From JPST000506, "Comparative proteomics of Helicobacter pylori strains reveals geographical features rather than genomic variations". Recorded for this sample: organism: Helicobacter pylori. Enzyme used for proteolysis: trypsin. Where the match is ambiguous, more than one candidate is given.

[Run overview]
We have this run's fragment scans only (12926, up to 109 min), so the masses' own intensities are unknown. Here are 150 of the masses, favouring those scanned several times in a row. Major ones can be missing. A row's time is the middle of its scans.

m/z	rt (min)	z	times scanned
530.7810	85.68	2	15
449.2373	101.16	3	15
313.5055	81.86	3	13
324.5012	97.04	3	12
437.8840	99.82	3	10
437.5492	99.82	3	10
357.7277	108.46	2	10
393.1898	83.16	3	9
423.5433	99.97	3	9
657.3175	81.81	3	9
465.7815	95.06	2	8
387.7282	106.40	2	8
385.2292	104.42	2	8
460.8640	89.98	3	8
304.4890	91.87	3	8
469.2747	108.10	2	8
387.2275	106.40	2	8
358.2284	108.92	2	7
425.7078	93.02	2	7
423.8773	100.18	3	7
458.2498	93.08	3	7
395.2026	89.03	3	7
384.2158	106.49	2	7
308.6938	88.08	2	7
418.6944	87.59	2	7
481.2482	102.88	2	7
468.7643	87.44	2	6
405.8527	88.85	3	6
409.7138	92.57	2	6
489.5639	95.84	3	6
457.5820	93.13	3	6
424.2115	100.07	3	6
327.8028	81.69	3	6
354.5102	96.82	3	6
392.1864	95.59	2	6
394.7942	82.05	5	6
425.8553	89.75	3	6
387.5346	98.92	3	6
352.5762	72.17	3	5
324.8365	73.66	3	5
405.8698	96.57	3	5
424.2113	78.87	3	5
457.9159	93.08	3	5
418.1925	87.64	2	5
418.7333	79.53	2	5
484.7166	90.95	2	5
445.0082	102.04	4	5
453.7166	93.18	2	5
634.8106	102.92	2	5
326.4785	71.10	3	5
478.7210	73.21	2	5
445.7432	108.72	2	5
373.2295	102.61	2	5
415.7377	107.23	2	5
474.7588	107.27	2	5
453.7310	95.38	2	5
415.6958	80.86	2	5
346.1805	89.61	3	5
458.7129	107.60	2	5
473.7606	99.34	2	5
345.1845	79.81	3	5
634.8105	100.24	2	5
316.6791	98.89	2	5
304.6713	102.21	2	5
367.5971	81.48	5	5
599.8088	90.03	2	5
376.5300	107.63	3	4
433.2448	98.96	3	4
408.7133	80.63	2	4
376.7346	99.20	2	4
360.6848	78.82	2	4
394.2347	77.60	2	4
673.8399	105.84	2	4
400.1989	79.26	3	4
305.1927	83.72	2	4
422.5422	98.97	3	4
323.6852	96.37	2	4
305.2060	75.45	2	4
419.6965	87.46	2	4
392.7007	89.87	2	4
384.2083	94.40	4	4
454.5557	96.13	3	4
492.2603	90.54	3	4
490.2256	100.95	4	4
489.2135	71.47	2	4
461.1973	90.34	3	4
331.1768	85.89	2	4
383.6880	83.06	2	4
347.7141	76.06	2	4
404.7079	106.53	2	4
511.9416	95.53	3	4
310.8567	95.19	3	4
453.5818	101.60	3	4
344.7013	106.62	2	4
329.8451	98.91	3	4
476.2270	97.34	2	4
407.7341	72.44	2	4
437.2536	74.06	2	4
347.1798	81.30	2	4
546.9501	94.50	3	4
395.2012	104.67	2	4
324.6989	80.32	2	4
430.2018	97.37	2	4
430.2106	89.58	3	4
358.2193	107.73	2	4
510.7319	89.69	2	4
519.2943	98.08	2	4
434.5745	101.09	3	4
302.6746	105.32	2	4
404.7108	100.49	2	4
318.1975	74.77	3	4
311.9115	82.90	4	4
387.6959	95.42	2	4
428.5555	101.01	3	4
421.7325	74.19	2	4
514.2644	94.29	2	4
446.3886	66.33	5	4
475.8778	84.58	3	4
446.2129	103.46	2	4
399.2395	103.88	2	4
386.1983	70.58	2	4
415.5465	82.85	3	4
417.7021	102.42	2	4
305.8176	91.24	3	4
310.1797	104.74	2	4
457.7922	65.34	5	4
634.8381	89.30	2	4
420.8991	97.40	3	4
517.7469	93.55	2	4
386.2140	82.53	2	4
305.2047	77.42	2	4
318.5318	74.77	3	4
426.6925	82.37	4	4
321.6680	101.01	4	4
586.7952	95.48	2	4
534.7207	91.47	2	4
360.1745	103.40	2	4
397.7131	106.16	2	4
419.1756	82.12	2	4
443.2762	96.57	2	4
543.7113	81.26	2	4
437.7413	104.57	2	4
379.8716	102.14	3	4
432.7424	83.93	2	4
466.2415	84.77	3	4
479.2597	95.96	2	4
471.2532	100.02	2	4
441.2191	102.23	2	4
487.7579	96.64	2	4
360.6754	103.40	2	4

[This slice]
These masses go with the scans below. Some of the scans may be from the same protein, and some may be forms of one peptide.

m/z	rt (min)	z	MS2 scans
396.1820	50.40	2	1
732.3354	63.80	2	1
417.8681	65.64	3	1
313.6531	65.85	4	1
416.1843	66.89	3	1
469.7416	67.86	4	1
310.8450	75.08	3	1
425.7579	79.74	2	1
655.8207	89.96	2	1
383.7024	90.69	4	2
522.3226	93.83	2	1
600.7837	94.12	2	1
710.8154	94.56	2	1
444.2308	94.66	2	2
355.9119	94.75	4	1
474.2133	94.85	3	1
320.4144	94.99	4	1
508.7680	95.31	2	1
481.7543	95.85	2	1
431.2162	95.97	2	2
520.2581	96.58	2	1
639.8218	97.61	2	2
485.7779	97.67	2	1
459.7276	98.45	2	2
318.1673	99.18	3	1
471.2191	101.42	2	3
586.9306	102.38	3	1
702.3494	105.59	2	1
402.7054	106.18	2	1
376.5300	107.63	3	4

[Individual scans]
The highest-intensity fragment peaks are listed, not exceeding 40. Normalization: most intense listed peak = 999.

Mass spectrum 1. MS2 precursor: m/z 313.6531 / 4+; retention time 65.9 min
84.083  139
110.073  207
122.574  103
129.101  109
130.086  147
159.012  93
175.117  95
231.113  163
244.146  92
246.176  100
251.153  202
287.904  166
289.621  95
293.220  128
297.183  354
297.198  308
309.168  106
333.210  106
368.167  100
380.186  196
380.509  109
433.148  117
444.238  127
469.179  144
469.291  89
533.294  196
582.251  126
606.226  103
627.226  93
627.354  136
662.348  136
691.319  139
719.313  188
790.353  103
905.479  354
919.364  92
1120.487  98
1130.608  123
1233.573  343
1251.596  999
Interpreted peaks: [(246.176, "y_2"), (333.210, "y_3"), (533.294, "y_5"), (251.153, "b_2"), (380.186, "b_3"), (582.251, "b_5"), (719.313, "b_6"), (790.353, "b_7"), (129.101, "y_1-H2O"), (130.086, "y_1-NH3"), (444.238, "y_4-H2O"), (1120.487, "y_10-H2O"), (691.319, "a_6"), (1251.596, "precursor"), (110.073, "H immonium")]
Match: LHESDHAESVK 0.99

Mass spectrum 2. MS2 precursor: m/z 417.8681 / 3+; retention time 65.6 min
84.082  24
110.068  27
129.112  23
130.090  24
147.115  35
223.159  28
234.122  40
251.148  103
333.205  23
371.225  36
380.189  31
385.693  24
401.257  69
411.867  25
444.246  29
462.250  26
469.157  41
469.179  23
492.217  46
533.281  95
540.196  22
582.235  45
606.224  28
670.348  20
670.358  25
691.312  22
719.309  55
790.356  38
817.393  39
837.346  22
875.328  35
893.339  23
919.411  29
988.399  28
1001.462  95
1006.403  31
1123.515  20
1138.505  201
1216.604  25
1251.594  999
Same neutral mass as scan 1, in a different charge state and at about the same time. Recurring here: that scan's b_2, b_3, b_6, b_7, y_3 and y_5.
Interpreted peaks: [(147.115, "y_1"), (333.205, "y_3"), (462.250, "y_4"), (533.281, "y_5"), (670.348, "y_6"), (1001.462, "y_9"), (1138.505, "y_10"), (251.148, "b_2"), (380.189, "b_3"), (719.309, "b_6"), (790.356, "b_7"), (1006.403, "b_9"), (444.246, "y_4-H2O"), (492.217, "y_9-H2O++"), (988.399, "b_9-H2O"), (223.159, "a_2"), (691.312, "a_6"), (411.867, "precursor-H2O+++"), (1251.594, "precursor"), (110.068, "H immonium")]
Match: LHESDHAESVK 0.99

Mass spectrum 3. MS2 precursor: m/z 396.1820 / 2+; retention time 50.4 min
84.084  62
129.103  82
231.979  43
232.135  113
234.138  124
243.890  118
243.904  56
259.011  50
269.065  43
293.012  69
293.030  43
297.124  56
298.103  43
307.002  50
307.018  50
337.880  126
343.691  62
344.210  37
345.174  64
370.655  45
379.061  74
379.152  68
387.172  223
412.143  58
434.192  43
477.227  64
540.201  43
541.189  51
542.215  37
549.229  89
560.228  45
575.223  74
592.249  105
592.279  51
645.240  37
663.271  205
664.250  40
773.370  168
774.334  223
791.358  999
Interpreted peaks: [(434.192, "y_4"), (549.229, "y_5"), (663.271, "y_6"), (560.228, "b_5"), (542.215, "b_5-H2O")]
Match: KNDSDGR 0.90

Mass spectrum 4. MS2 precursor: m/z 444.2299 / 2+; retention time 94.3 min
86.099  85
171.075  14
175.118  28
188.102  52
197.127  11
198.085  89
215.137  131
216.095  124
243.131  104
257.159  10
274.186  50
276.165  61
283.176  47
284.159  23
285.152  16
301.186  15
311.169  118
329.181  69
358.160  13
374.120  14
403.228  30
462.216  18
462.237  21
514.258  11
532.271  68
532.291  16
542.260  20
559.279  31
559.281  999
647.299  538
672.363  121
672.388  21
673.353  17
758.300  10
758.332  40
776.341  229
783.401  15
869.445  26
Interpreted peaks: [(175.118, "y_1"), (276.165, "y_2"), (559.281, "y_5"), (672.363, "y_6"), (216.095, "b_2"), (329.181, "b_3"), (542.260, "y_5-NH3"), (198.085, "b_2-H2O"), (311.169, "b_3-H2O"), (188.102, "a_2"), (301.186, "a_3"), (197.127, "internal TI-H2O"), (215.137, "internal TI")]
Match: NTIPGETR 0.99
Probably co-isolated: LEDEEVR [z=2] - b_2 243.131, y_2 274.186, b_3 358.160, y_3 403.228, y_4 532.271, y_5 647.299, y_6 776.341

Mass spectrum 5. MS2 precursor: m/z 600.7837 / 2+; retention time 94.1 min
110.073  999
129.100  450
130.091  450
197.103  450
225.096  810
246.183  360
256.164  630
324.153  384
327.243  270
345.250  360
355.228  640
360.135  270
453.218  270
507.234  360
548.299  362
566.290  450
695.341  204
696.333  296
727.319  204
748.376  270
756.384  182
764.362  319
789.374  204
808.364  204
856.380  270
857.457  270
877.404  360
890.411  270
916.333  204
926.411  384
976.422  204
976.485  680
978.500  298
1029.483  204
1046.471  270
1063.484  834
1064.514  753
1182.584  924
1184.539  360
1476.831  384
Interpreted peaks: [(748.376, "y_6"), (877.404, "y_7"), (976.485, "y_8"), (225.096, "b_2"), (453.218, "b_4"), (566.290, "b_5"), (695.341, "b_6"), (926.411, "b_8"), (1046.471, "y_9-NH3"), (197.103, "a_2"), (360.135, "internal C(cam)AQ"), (110.073, "H immonium")]
Match: HSVELEC(cam)AQK 0.99

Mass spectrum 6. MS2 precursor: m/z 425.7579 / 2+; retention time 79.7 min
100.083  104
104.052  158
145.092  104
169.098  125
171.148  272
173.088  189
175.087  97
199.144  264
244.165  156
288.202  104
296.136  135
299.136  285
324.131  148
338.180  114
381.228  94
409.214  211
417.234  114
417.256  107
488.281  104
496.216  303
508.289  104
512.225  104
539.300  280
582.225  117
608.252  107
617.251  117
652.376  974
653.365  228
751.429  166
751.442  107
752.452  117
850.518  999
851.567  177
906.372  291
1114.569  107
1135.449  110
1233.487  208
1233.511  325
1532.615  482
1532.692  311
Interpreted peaks: [(244.165, "y_2"), (539.300, "y_5"), (652.376, "y_6"), (751.442, "y_7"), (199.144, "b_2"), (171.148, "a_2"), (850.518, "precursor"), (296.136, "internal SHA"), (338.180, "internal ISH")]
Match: VVISHAPK 0.95

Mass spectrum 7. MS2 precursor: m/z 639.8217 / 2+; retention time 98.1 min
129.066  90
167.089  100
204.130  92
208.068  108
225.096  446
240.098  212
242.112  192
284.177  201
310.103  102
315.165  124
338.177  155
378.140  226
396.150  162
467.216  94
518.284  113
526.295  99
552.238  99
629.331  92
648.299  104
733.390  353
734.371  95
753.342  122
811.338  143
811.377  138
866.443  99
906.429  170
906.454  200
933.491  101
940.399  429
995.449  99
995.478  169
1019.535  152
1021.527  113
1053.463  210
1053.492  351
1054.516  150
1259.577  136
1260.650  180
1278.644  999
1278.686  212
Interpreted peaks: [(284.177, "y_2"), (526.295, "y_4"), (906.454, "y_7"), (1019.535, "y_8"), (753.342, "b_7"), (866.443, "b_8"), (995.478, "b_9"), (242.112, "b_3-H2O"), (1278.644, "precursor")]
Match: GTTIAH(cam)DIEHK 0.55 / GTTIAHD(cam)IEHK 0.10 / another sequence or form 0.35
Same sequence; the site is what is uncertain.

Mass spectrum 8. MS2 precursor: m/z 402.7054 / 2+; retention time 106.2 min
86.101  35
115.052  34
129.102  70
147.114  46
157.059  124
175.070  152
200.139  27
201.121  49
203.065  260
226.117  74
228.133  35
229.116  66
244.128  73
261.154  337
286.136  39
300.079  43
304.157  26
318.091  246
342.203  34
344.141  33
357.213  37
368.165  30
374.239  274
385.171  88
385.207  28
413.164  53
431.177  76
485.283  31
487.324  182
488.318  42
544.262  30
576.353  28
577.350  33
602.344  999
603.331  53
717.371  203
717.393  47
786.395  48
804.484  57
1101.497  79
Interpreted peaks: [(147.114, "y_1"), (261.154, "y_2"), (374.239, "y_3"), (487.324, "y_4"), (602.344, "y_5"), (717.371, "y_6"), (203.065, "b_2"), (318.091, "b_3"), (431.177, "b_4"), (544.262, "b_5"), (129.102, "y_1-H2O"), (244.128, "y_2-NH3"), (357.213, "y_3-NH3"), (300.079, "b_3-H2O"), (413.164, "b_4-H2O"), (175.070, "a_2"), (200.139, "internal IN-CO"), (201.121, "internal DL-CO"), (228.133, "internal IN"), (229.116, "internal DL"), (342.203, "internal DLI"), (344.141, "internal DDL")]
Match: SDDLINK 0.99

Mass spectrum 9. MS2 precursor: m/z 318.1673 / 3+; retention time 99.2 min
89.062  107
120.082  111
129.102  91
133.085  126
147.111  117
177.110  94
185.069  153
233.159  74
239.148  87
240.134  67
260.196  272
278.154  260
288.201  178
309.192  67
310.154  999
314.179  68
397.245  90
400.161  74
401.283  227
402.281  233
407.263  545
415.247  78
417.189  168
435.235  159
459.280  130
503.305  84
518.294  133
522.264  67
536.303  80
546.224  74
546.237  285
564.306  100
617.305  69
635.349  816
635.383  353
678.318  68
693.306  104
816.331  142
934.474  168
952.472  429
Interpreted peaks: [(147.111, "y_1"), (260.196, "y_2"), (407.263, "y_3"), (536.303, "y_4"), (417.189, "b_3"), (546.237, "b_4"), (693.306, "b_5"), (129.102, "y_1-H2O"), (518.294, "y_4-H2O"), (678.318, "y_5-H2O"), (239.148, "b_2-H2O"), (240.134, "b_2-NH3"), (400.161, "b_3-NH3"), (120.082, "F immonium")]
Match: KQC(cam)EFIK 0.98

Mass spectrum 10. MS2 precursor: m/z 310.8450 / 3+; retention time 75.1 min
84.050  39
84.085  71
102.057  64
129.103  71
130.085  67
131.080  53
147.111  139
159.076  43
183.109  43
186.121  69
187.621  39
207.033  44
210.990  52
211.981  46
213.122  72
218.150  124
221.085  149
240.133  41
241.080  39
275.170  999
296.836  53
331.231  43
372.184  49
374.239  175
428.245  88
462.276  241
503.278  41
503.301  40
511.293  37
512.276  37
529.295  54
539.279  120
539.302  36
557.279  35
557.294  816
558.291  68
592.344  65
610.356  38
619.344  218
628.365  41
Interpreted peaks: [(147.111, "y_1"), (218.150, "y_2"), (275.170, "y_3"), (374.239, "y_4"), (187.621, "y_4++"), (503.278, "y_5"), (186.121, "b_1"), (428.245, "b_3"), (557.294, "b_4"), (129.103, "y_1-H2O"), (130.085, "y_1-NH3"), (539.279, "b_4-H2O"), (529.295, "a_4")]
Match: (cam)-KLEEVGAK 0.85 / another sequence or form 0.15

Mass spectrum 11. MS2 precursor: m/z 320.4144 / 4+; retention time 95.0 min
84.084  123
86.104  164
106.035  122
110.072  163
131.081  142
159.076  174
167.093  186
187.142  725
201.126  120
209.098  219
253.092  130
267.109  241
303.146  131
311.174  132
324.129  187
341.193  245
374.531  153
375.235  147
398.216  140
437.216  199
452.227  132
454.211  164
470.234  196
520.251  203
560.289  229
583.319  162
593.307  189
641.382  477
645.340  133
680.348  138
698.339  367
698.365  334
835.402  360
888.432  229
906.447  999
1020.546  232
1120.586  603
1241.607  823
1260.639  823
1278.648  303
Interpreted peaks: [(341.193, "y_2"), (470.234, "y_3"), (583.319, "y_4"), (698.339, "y_5"), (835.402, "y_6"), (906.447, "y_7"), (1120.586, "y_9"), (159.076, "b_2"), (452.227, "y_3-H2O"), (888.432, "y_7-H2O"), (131.081, "a_2"), (1278.648, "precursor"), (324.129, "internal AHD"), (437.216, "internal IEH(cam)"), (110.072, "H immonium")]
Match: GTTIAHDIEH(cam)K 0.45 / GTTIAHDIEHK(cam) 0.30 / another sequence or form 0.25
Same sequence; the site is what is uncertain.

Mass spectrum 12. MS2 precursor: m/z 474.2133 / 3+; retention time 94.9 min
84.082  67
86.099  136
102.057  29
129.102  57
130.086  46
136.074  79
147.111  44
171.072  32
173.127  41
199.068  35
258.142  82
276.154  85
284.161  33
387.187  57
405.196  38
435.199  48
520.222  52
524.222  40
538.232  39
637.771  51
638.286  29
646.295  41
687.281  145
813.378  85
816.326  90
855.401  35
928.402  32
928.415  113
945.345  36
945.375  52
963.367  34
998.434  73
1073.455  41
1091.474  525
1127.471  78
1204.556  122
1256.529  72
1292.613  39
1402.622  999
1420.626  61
Interpreted peaks: [(147.111, "y_1"), (276.154, "y_2"), (405.196, "y_3"), (520.222, "y_4"), (813.378, "y_6"), (928.415, "y_7"), (1091.474, "y_8"), (1204.556, "y_9"), (646.295, "y_10++"), (637.771, "b_10++"), (129.102, "y_1-H2O"), (130.086, "y_1-NH3"), (258.142, "y_2-H2O"), (387.187, "y_3-H2O"), (1073.455, "y_8-H2O"), (199.068, "b_2-H2O"), (998.434, "b_8-H2O"), (1127.471, "b_9-H2O"), (1256.529, "b_10-H2O"), (102.057, "a_1"), (1420.626, "precursor"), (435.199, "internal YDR"), (524.222, "internal DRHD"), (538.232, "internal RHDE"), (86.099, "L/I immonium"), (136.074, "Y immonium")]
Match: ESIYDRHDEEK 0.99

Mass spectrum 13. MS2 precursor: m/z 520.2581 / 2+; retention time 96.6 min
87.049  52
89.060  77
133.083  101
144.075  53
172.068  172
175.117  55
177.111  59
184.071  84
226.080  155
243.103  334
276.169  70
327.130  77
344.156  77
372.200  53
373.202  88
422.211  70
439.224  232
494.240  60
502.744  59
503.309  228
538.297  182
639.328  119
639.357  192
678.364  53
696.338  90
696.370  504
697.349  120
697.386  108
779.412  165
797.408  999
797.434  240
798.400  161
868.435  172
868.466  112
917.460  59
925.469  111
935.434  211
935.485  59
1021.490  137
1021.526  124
Interpreted peaks: [(175.117, "y_1"), (276.169, "y_2"), (439.224, "y_3"), (538.297, "y_4"), (639.357, "y_5"), (696.370, "y_6"), (797.408, "y_7"), (868.466, "y_8"), (925.469, "y_9"), (344.156, "b_4"), (422.211, "y_3-NH3"), (678.364, "y_6-H2O"), (779.412, "y_7-H2O"), (226.080, "b_3-NH3"), (327.130, "b_4-NH3"), (144.075, "a_2")]
Match: NGATGTVYTR 0.99

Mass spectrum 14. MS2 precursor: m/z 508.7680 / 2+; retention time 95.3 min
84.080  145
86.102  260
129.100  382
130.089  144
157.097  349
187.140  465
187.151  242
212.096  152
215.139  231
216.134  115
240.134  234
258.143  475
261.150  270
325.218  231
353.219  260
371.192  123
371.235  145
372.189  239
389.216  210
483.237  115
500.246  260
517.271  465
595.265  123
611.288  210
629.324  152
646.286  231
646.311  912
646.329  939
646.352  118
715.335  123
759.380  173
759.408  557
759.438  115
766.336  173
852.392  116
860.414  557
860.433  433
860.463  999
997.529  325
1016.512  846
Interpreted peaks: [(389.216, "y_3"), (517.271, "y_4"), (646.311, "y_5"), (759.408, "y_6"), (860.433, "y_7"), (157.097, "b_2"), (258.143, "b_3"), (371.235, "b_4"), (372.189, "y_3-NH3"), (500.246, "y_4-NH3"), (371.192, "y_6-H2O++"), (240.134, "b_3-H2O"), (353.219, "b_4-H2O"), (129.100, "a_2"), (84.080, "K-NH3 immonium")]
Match: GVTLEQQNK 0.99

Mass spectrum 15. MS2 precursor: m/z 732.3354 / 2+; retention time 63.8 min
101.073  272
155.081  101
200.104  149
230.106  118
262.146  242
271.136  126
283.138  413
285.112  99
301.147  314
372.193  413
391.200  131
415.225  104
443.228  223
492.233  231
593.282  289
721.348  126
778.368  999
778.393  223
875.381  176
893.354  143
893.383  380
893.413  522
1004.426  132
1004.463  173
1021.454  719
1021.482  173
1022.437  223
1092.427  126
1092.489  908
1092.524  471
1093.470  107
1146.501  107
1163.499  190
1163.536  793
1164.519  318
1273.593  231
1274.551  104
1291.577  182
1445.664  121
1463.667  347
Interpreted peaks: [(262.146, "y_2"), (391.200, "y_3"), (492.233, "y_4"), (593.282, "y_5"), (721.348, "y_6"), (778.368, "y_7"), (893.383, "y_8"), (1021.454, "y_9"), (1092.489, "y_10"), (1163.536, "y_11"), (1291.577, "y_12"), (301.147, "b_3"), (372.193, "b_4"), (443.228, "b_5"), (875.381, "y_8-H2O"), (1004.426, "y_9-NH3"), (1146.501, "y_11-NH3"), (1273.593, "y_12-H2O"), (1274.551, "y_12-NH3"), (155.081, "b_2-H2O"), (283.138, "b_3-H2O"), (1463.667, "precursor"), (200.104, "internal QA")]
Match: ATQAAQDGQTTESR 0.99

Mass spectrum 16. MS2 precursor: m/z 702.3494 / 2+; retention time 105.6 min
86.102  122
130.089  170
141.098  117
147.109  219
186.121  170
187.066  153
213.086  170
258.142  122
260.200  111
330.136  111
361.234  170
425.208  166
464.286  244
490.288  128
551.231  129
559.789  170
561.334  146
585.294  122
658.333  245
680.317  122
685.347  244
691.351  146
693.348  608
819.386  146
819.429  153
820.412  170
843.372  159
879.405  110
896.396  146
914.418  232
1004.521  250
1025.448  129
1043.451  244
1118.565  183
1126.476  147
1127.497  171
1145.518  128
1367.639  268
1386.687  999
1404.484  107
Interpreted peaks: [(260.200, "y_2"), (490.288, "y_4"), (561.334, "y_5"), (1004.521, "y_8"), (1118.565, "y_9"), (559.789, "y_9++"), (585.294, "b_5"), (843.372, "b_7"), (914.418, "b_8"), (1043.451, "b_9"), (896.396, "b_8-H2O"), (1025.448, "b_9-H2O"), (1127.497, "b_10-NH3"), (258.142, "a_3"), (693.348, "precursor-H2O++")]
Match: EGVNK(cam)EEAETIK 0.40 / EGVNKE(cam)EAETIK 0.15 / EGVNKEE(cam)AETIK 0.15 / another sequence or form 0.30
Same sequence; the site is what is uncertain.

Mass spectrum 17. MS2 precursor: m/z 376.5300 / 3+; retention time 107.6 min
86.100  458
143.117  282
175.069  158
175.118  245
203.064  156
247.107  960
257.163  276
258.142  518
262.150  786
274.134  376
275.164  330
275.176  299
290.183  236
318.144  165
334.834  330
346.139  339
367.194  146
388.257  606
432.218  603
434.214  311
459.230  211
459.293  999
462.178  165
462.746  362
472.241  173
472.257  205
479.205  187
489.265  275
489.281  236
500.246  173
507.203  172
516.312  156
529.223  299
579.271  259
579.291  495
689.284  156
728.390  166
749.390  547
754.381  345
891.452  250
Interpreted peaks: nothing assigned
Match: not identified

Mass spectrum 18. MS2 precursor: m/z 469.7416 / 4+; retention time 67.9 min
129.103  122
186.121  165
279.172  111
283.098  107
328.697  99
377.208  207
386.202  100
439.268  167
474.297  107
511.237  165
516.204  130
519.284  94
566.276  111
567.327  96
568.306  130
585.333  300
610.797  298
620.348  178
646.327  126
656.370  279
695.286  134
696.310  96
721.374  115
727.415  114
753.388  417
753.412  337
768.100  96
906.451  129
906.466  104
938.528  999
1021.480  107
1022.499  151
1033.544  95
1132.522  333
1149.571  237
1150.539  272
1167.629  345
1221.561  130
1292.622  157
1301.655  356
Interpreted peaks: [(519.284, "y_4"), (620.348, "y_5"), (721.374, "y_6"), (906.466, "y_8"), (1021.480, "y_9"), (1149.571, "y_10"), (610.797, "y_11++"), (646.327, "y_12++"), (585.333, "b_5"), (656.370, "b_6"), (727.415, "b_7"), (1132.522, "y_10-NH3"), (566.276, "y_10-H2O++"), (439.268, "b_4-H2O"), (567.327, "b_5-H2O"), (568.306, "b_5-NH3"), (129.103, "a_1")]
Match: (cam)-VKATQAAQDGQTTESRK 0.45 / VK(cam)ATQAAQDGQTTESRK 0.20 / another sequence or form 0.35
Same sequence; the site is what is uncertain.

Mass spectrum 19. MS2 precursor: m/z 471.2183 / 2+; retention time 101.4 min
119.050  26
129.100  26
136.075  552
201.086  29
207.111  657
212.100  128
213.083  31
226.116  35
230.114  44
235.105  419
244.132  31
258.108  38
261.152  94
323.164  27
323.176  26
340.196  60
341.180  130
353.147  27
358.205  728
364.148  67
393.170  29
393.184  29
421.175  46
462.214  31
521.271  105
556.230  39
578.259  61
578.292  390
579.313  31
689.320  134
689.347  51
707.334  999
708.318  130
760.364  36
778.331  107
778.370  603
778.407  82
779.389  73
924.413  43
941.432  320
Interpreted peaks: [(261.152, "y_2"), (358.205, "y_3"), (521.271, "y_4"), (578.292, "y_5"), (707.334, "y_6"), (778.370, "y_7"), (235.105, "b_2"), (364.148, "b_3"), (421.175, "b_4"), (129.100, "y_1-H2O"), (244.132, "y_2-NH3"), (340.196, "y_3-H2O"), (341.180, "y_3-NH3"), (689.320, "y_6-H2O"), (760.364, "y_7-H2O"), (207.111, "a_2"), (462.214, "precursor-H2O++"), (941.432, "precursor"), (201.086, "internal AE"), (212.100, "internal PN"), (258.108, "internal AEG"), (136.075, "Y immonium")]
Match: YAEGYPNK 0.99

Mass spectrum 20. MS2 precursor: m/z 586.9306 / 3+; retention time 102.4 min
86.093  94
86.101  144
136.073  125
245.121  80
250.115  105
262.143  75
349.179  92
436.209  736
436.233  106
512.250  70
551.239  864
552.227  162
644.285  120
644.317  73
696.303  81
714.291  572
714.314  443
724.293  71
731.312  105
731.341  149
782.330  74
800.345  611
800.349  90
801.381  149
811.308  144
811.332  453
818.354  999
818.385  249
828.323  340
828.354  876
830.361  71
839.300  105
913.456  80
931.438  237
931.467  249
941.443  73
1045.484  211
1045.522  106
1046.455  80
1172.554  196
Interpreted peaks: [(349.179, "y_3"), (436.209, "y_4"), (551.239, "y_5"), (714.314, "y_6"), (828.354, "y_7"), (941.443, "y_8"), (644.285, "b_6"), (731.341, "b_7"), (818.354, "b_8"), (931.438, "b_9"), (1045.484, "b_10"), (245.121, "y_2-NH3"), (696.303, "y_6-H2O"), (811.332, "y_7-NH3"), (512.250, "b_5-NH3"), (800.349, "b_8-H2O"), (86.093, "L/I immonium"), (136.073, "Y immonium")]
Match: KGTNQDSSINYDSSSR 0.90

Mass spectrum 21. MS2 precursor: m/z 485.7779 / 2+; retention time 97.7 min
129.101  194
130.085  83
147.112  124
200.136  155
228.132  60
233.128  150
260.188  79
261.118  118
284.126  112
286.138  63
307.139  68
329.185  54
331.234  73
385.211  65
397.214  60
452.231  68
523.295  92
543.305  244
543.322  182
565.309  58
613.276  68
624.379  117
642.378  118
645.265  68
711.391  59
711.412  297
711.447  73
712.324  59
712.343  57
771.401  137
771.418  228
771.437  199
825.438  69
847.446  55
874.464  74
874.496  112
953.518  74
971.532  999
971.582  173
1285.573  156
Interpreted peaks: [(147.112, "y_1"), (331.234, "y_3"), (543.322, "y_5"), (642.378, "y_6"), (771.418, "y_7"), (200.136, "b_2"), (329.185, "b_3"), (129.101, "y_1-H2O"), (130.085, "y_1-NH3"), (624.379, "y_6-H2O")]
Match: AKEVPDAIK 0.99

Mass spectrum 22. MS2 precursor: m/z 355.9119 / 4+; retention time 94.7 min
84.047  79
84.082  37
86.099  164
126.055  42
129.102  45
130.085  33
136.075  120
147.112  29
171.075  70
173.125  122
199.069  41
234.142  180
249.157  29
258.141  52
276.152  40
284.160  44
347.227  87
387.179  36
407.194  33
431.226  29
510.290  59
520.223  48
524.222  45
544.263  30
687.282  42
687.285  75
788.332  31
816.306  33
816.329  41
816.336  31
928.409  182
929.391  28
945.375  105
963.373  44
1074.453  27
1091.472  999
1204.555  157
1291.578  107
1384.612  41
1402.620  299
Same neutral mass as scan 12, at another charge and at about the same time. Shared peaks include scan 12's y_1, y_2, y_4, y_7, y_8 and y_9.
Interpreted peaks: [(147.112, "y_1"), (276.152, "y_2"), (520.223, "y_4"), (407.194, "y_6++"), (928.409, "y_7"), (1091.472, "y_8"), (1204.555, "y_9"), (1291.578, "y_10"), (129.102, "y_1-H2O"), (130.085, "y_1-NH3"), (258.141, "y_2-H2O"), (1074.453, "y_8-NH3"), (199.069, "b_2-H2O"), (524.222, "internal DRHD"), (84.082, "K-NH3 immonium"), (136.075, "Y immonium")]
Match: ESIYDRHDEEK 0.99

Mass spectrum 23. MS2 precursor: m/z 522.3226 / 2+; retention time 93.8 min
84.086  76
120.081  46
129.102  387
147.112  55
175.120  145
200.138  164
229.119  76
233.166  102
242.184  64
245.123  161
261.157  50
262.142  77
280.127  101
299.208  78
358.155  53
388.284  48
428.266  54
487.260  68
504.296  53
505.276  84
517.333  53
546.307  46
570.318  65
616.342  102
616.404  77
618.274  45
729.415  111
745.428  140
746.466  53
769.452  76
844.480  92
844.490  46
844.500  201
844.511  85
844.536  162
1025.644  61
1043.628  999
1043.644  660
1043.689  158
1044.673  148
Interpreted peaks: [(147.112, "y_1"), (388.284, "y_3"), (517.333, "y_4"), (616.404, "y_5"), (844.511, "y_7"), (200.138, "b_2"), (299.208, "b_3"), (769.452, "b_7"), (129.102, "y_1-H2O"), (1043.644, "precursor")]
Match: AKVEVELKK 0.90

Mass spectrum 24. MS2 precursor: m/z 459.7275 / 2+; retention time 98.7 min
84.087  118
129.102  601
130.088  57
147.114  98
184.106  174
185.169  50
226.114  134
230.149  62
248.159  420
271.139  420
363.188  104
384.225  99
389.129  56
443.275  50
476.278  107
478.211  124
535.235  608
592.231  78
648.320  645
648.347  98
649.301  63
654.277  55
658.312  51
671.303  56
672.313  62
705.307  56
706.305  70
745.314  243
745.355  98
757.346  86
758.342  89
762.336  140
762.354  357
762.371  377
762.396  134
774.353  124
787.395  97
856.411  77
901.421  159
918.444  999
Interpreted peaks: [(147.114, "y_1"), (248.159, "y_2"), (363.188, "y_3"), (478.211, "y_4"), (535.235, "y_5"), (648.320, "y_6"), (762.371, "y_7"), (271.139, "b_2"), (384.225, "b_3"), (671.303, "b_6"), (130.088, "y_1-NH3"), (230.149, "y_2-H2O"), (654.277, "b_6-NH3"), (129.102, "a_1"), (389.129, "internal GDDT")]
Match: (cam)-VNLGDDTK 0.85 / another sequence or form 0.15

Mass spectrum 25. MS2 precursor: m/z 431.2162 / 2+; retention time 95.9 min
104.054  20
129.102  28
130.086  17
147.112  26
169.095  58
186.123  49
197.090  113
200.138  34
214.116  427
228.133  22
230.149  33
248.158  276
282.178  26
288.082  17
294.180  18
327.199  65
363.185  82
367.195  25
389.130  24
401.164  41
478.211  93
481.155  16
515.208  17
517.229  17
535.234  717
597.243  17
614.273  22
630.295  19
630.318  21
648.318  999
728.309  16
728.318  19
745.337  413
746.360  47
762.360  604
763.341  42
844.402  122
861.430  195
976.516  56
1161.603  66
Against scan 24, the neutral mass is about 57.02 Da lighter. The peaks in common include that scan's y_1, y_2, y_3, y_4, y_5, y_6 and y_7. Moved by the same mass: scan 24's b_2 to 214.116, b_3 to 327.199, b_6 to 614.273.
Interpreted peaks: [(147.112, "y_1"), (248.158, "y_2"), (363.185, "y_3"), (478.211, "y_4"), (535.234, "y_5"), (648.318, "y_6"), (762.360, "y_7"), (214.116, "b_2"), (327.199, "b_3"), (614.273, "b_6"), (129.102, "y_1-H2O"), (130.086, "y_1-NH3"), (230.149, "y_2-H2O"), (517.229, "y_5-H2O"), (630.295, "y_6-H2O"), (745.337, "y_7-NH3"), (197.090, "b_2-NH3"), (367.195, "b_4-NH3"), (597.243, "b_6-NH3"), (186.123, "a_2"), (861.430, "precursor"), (200.138, "internal NL-CO"), (228.133, "internal NL"), (288.082, "internal GDD"), (389.130, "internal GDDT"), (401.164, "internal LGDD")]
Match: VNLGDDTK 0.99

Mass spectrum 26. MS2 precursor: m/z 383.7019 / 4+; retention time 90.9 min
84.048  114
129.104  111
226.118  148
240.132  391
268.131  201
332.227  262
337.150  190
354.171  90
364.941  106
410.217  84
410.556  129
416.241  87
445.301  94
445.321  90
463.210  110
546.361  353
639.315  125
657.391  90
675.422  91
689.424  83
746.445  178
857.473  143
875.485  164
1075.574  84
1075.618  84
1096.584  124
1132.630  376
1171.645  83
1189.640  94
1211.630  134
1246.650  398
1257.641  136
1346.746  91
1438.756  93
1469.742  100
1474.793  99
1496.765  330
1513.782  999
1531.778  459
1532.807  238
Interpreted peaks: [(332.227, "y_2"), (445.321, "y_3"), (546.361, "y_4"), (746.445, "y_6"), (875.485, "y_7"), (1132.630, "y_9"), (1246.650, "y_10"), (129.104, "y_1-H2O"), (657.391, "y_5-H2O"), (857.473, "y_7-H2O"), (268.131, "b_3-H2O"), (639.315, "b_6-H2O")]
Match: EGVNKEEAETIK(cam)K 0.70 / another sequence or form 0.30

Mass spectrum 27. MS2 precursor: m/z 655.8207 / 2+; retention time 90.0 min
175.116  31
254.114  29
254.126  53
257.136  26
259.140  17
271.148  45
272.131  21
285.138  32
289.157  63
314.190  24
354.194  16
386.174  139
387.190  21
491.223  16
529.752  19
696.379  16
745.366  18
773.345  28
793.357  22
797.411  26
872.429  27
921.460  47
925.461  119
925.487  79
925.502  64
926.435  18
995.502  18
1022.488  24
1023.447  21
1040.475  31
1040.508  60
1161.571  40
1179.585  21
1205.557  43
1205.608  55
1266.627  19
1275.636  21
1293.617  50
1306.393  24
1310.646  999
Compared with scan 13, the neutral mass is about 271.13 Da heavier. The peaks in common include that scan's y_1, y_6, y_7 and y_9.
Interpreted peaks: [(175.116, "y_1"), (696.379, "y_6"), (797.411, "y_7"), (925.461, "y_9"), (1040.508, "y_10"), (271.148, "b_2"), (386.174, "b_3"), (773.345, "b_8"), (872.429, "b_9"), (259.140, "y_2-NH3"), (1022.488, "y_10-H2O"), (1023.447, "y_10-NH3"), (1179.585, "y_11-NH3"), (254.126, "b_2-NH3")]
Match: NRN(deam)GATGTVYTR 0.99

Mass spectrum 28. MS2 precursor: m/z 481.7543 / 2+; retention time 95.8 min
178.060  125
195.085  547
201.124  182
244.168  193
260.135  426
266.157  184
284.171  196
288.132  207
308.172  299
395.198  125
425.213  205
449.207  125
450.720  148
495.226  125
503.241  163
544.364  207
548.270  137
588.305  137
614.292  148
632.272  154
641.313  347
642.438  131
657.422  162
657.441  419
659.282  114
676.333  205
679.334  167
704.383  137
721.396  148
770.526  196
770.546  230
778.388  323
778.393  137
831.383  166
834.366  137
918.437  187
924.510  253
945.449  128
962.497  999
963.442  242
Interpreted peaks: [(284.171, "y_2"), (641.313, "y_5"), (778.388, "y_6"), (425.213, "y_7++"), (679.334, "b_6"), (395.198, "y_3-H2O"), (962.497, "precursor")]
Match: IAHDIEHK 0.98

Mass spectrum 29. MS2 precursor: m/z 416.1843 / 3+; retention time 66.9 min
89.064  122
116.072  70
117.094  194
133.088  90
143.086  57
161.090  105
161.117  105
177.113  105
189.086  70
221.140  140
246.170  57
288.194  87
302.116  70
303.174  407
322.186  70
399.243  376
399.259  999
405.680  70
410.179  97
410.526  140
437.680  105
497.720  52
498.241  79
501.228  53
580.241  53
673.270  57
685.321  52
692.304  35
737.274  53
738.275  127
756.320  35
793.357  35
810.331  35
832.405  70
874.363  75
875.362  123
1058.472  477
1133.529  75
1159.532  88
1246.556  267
Interpreted peaks: [(303.174, "y_2"), (737.274, "y_6"), (874.363, "y_7"), (437.680, "y_7++"), (1058.472, "y_9"), (1159.532, "y_10"), (189.086, "b_2"), (405.680, "y_7-CH4SO++"), (161.090, "a_2"), (410.179, "precursor-H2O+++"), (1246.556, "precursor"), (322.186, "internal ALH")]
Match: STALHGDM(ox)DQR 0.90

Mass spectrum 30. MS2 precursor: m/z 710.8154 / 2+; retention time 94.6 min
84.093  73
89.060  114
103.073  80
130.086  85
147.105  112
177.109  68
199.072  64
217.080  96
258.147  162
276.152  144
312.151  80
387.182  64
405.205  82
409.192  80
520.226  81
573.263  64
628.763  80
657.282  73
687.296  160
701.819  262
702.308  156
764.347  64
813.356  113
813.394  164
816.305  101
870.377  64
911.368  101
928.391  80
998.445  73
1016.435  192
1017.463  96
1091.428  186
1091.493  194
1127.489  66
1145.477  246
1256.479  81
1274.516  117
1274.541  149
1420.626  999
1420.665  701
The same neutral mass as scan 12, at another charge and at about the same time. Shared peaks include scan 12's y_2, y_3, y_4, y_6 and y_8.
Interpreted peaks: [(276.152, "y_2"), (405.205, "y_3"), (520.226, "y_4"), (657.282, "y_5"), (813.394, "y_6"), (1091.493, "y_8"), (217.080, "b_2"), (764.347, "b_6"), (1016.435, "b_8"), (1145.477, "b_9"), (1274.541, "b_10"), (130.086, "y_1-NH3"), (258.147, "y_2-H2O"), (387.182, "y_3-H2O"), (911.368, "y_7-NH3"), (199.072, "b_2-H2O"), (312.151, "b_3-H2O"), (998.445, "b_8-H2O"), (1127.489, "b_9-H2O"), (628.763, "b_10-H2O++"), (701.819, "precursor-H2O++"), (702.308, "precursor-NH3++"), (1420.626, "precursor"), (409.192, "internal DRH")]
Match: ESIYDRHDEEK 0.99

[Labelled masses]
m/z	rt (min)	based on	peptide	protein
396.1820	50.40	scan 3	KNDSDGR	flaA
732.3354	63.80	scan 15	ATQAAQDGQTTESR	flaA
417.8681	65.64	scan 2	LHESDHAESVK	msrAB
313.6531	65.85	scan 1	LHESDHAESVK	msrAB
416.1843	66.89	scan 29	STALHGDM(ox)DQR	rhpA
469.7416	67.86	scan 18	(cam)-VKATQAAQDGQTTESRK (only a guess)	flaA, if the peptide is right
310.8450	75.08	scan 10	(cam)-KLEEVGAK	rplL
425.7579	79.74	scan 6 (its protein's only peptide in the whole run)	VVISHAPK	N-acetylmuramoyl-L-alanine amidase (A0A1Q9J9N2) (rests on one peptide)
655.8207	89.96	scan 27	NRN(deam)GATGTVYTR	dnaB
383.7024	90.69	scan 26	EGVNKEEAETIK(cam)K (uncertain)	rplL, if the peptide is right
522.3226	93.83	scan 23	AKVEVELKK	DUF262 domain-containing protein (A0A7K1NZW1)
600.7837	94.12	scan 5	HSVELEC(cam)AQK	queC
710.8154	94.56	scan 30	ESIYDRHDEEK	DUF262 domain-containing protein (A0A7K1NZW1)
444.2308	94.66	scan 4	NTIPGETR	glyA
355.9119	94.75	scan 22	ESIYDRHDEEK	DUF262 domain-containing protein (A0A7K1NZW1)
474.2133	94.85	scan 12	ESIYDRHDEEK	DUF262 domain-containing protein (A0A7K1NZW1)
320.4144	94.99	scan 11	GTTIAHDIEH(cam)K (only a guess)	rpsE, if the peptide is right
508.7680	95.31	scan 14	GVTLEQQNK	Glycosyltransferase family 8 protein (A0A7K1P2F0)
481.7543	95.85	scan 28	IAHDIEHK	rpsE
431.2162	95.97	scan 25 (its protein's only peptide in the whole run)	VNLGDDTK	Polyisoprenoid-binding protein (A0A0L0QDQ7) (rests on one peptide)
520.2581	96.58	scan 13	NGATGTVYTR	dnaB
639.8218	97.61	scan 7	GTTIAH(cam)DIEHK (uncertain)	rpsE, if the peptide is right
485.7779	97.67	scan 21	AKEVPDAIK	rpsE
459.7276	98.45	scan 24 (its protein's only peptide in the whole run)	(cam)-VNLGDDTK	Polyisoprenoid-binding protein (A0A0L0QDQ7) (rests on one peptide)
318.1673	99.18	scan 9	KQC(cam)EFIK	rhpA
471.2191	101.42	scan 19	YAEGYPNK	glyA
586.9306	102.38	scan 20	KGTNQDSSINYDSSSR	CopG family transcriptional regulator (A0A0B2EU71)
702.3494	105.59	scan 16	EGVNK(cam)EEAETIK (only a guess)	rplL, if the peptide is right
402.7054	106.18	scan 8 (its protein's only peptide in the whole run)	SDDLINK	cagA (rests on one peptide)
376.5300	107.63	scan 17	no label	-

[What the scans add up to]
- Scans 3 and 15: 2 peptides of Flagellin A (flaA, P0A0S1). These scans cover residues 96-109 and 267-273 of its 510 residues. Scan 18 may belong here too.
- Scans 4 and 19: 2 peptides of Serine hydroxymethyltransferase (glyA, P56089). These scans cover residues 52-59 and 342-349 of its 416 residues.
- Scans 9 and 29: 2 peptides of DEAD-box ATP-dependent RNA helicase RhpA (rhpA, O25029). These scans cover residues 129-135 and 284-294 of its 492 residues.
- Scans 12, 22, 23 and 30: 2 peptides of DUF262 domain-containing protein (F7218_03275, A0A7K1NZW1). These scans cover residues 3-11 and 111-121 of its 581 residues.
- Scans 13 and 27: 2 peptides of Replicative DNA helicase DnaB (dnaB, O25916). These scans cover residues 445-456 of its 488 residues.
- Scans 21 and 28: 2 peptides of Small ribosomal subunit protein uS5 (rpsE, P66572). These scans cover residues 51-59 and 79-86 of its 147 residues. Scans 7 and 11 may belong here too.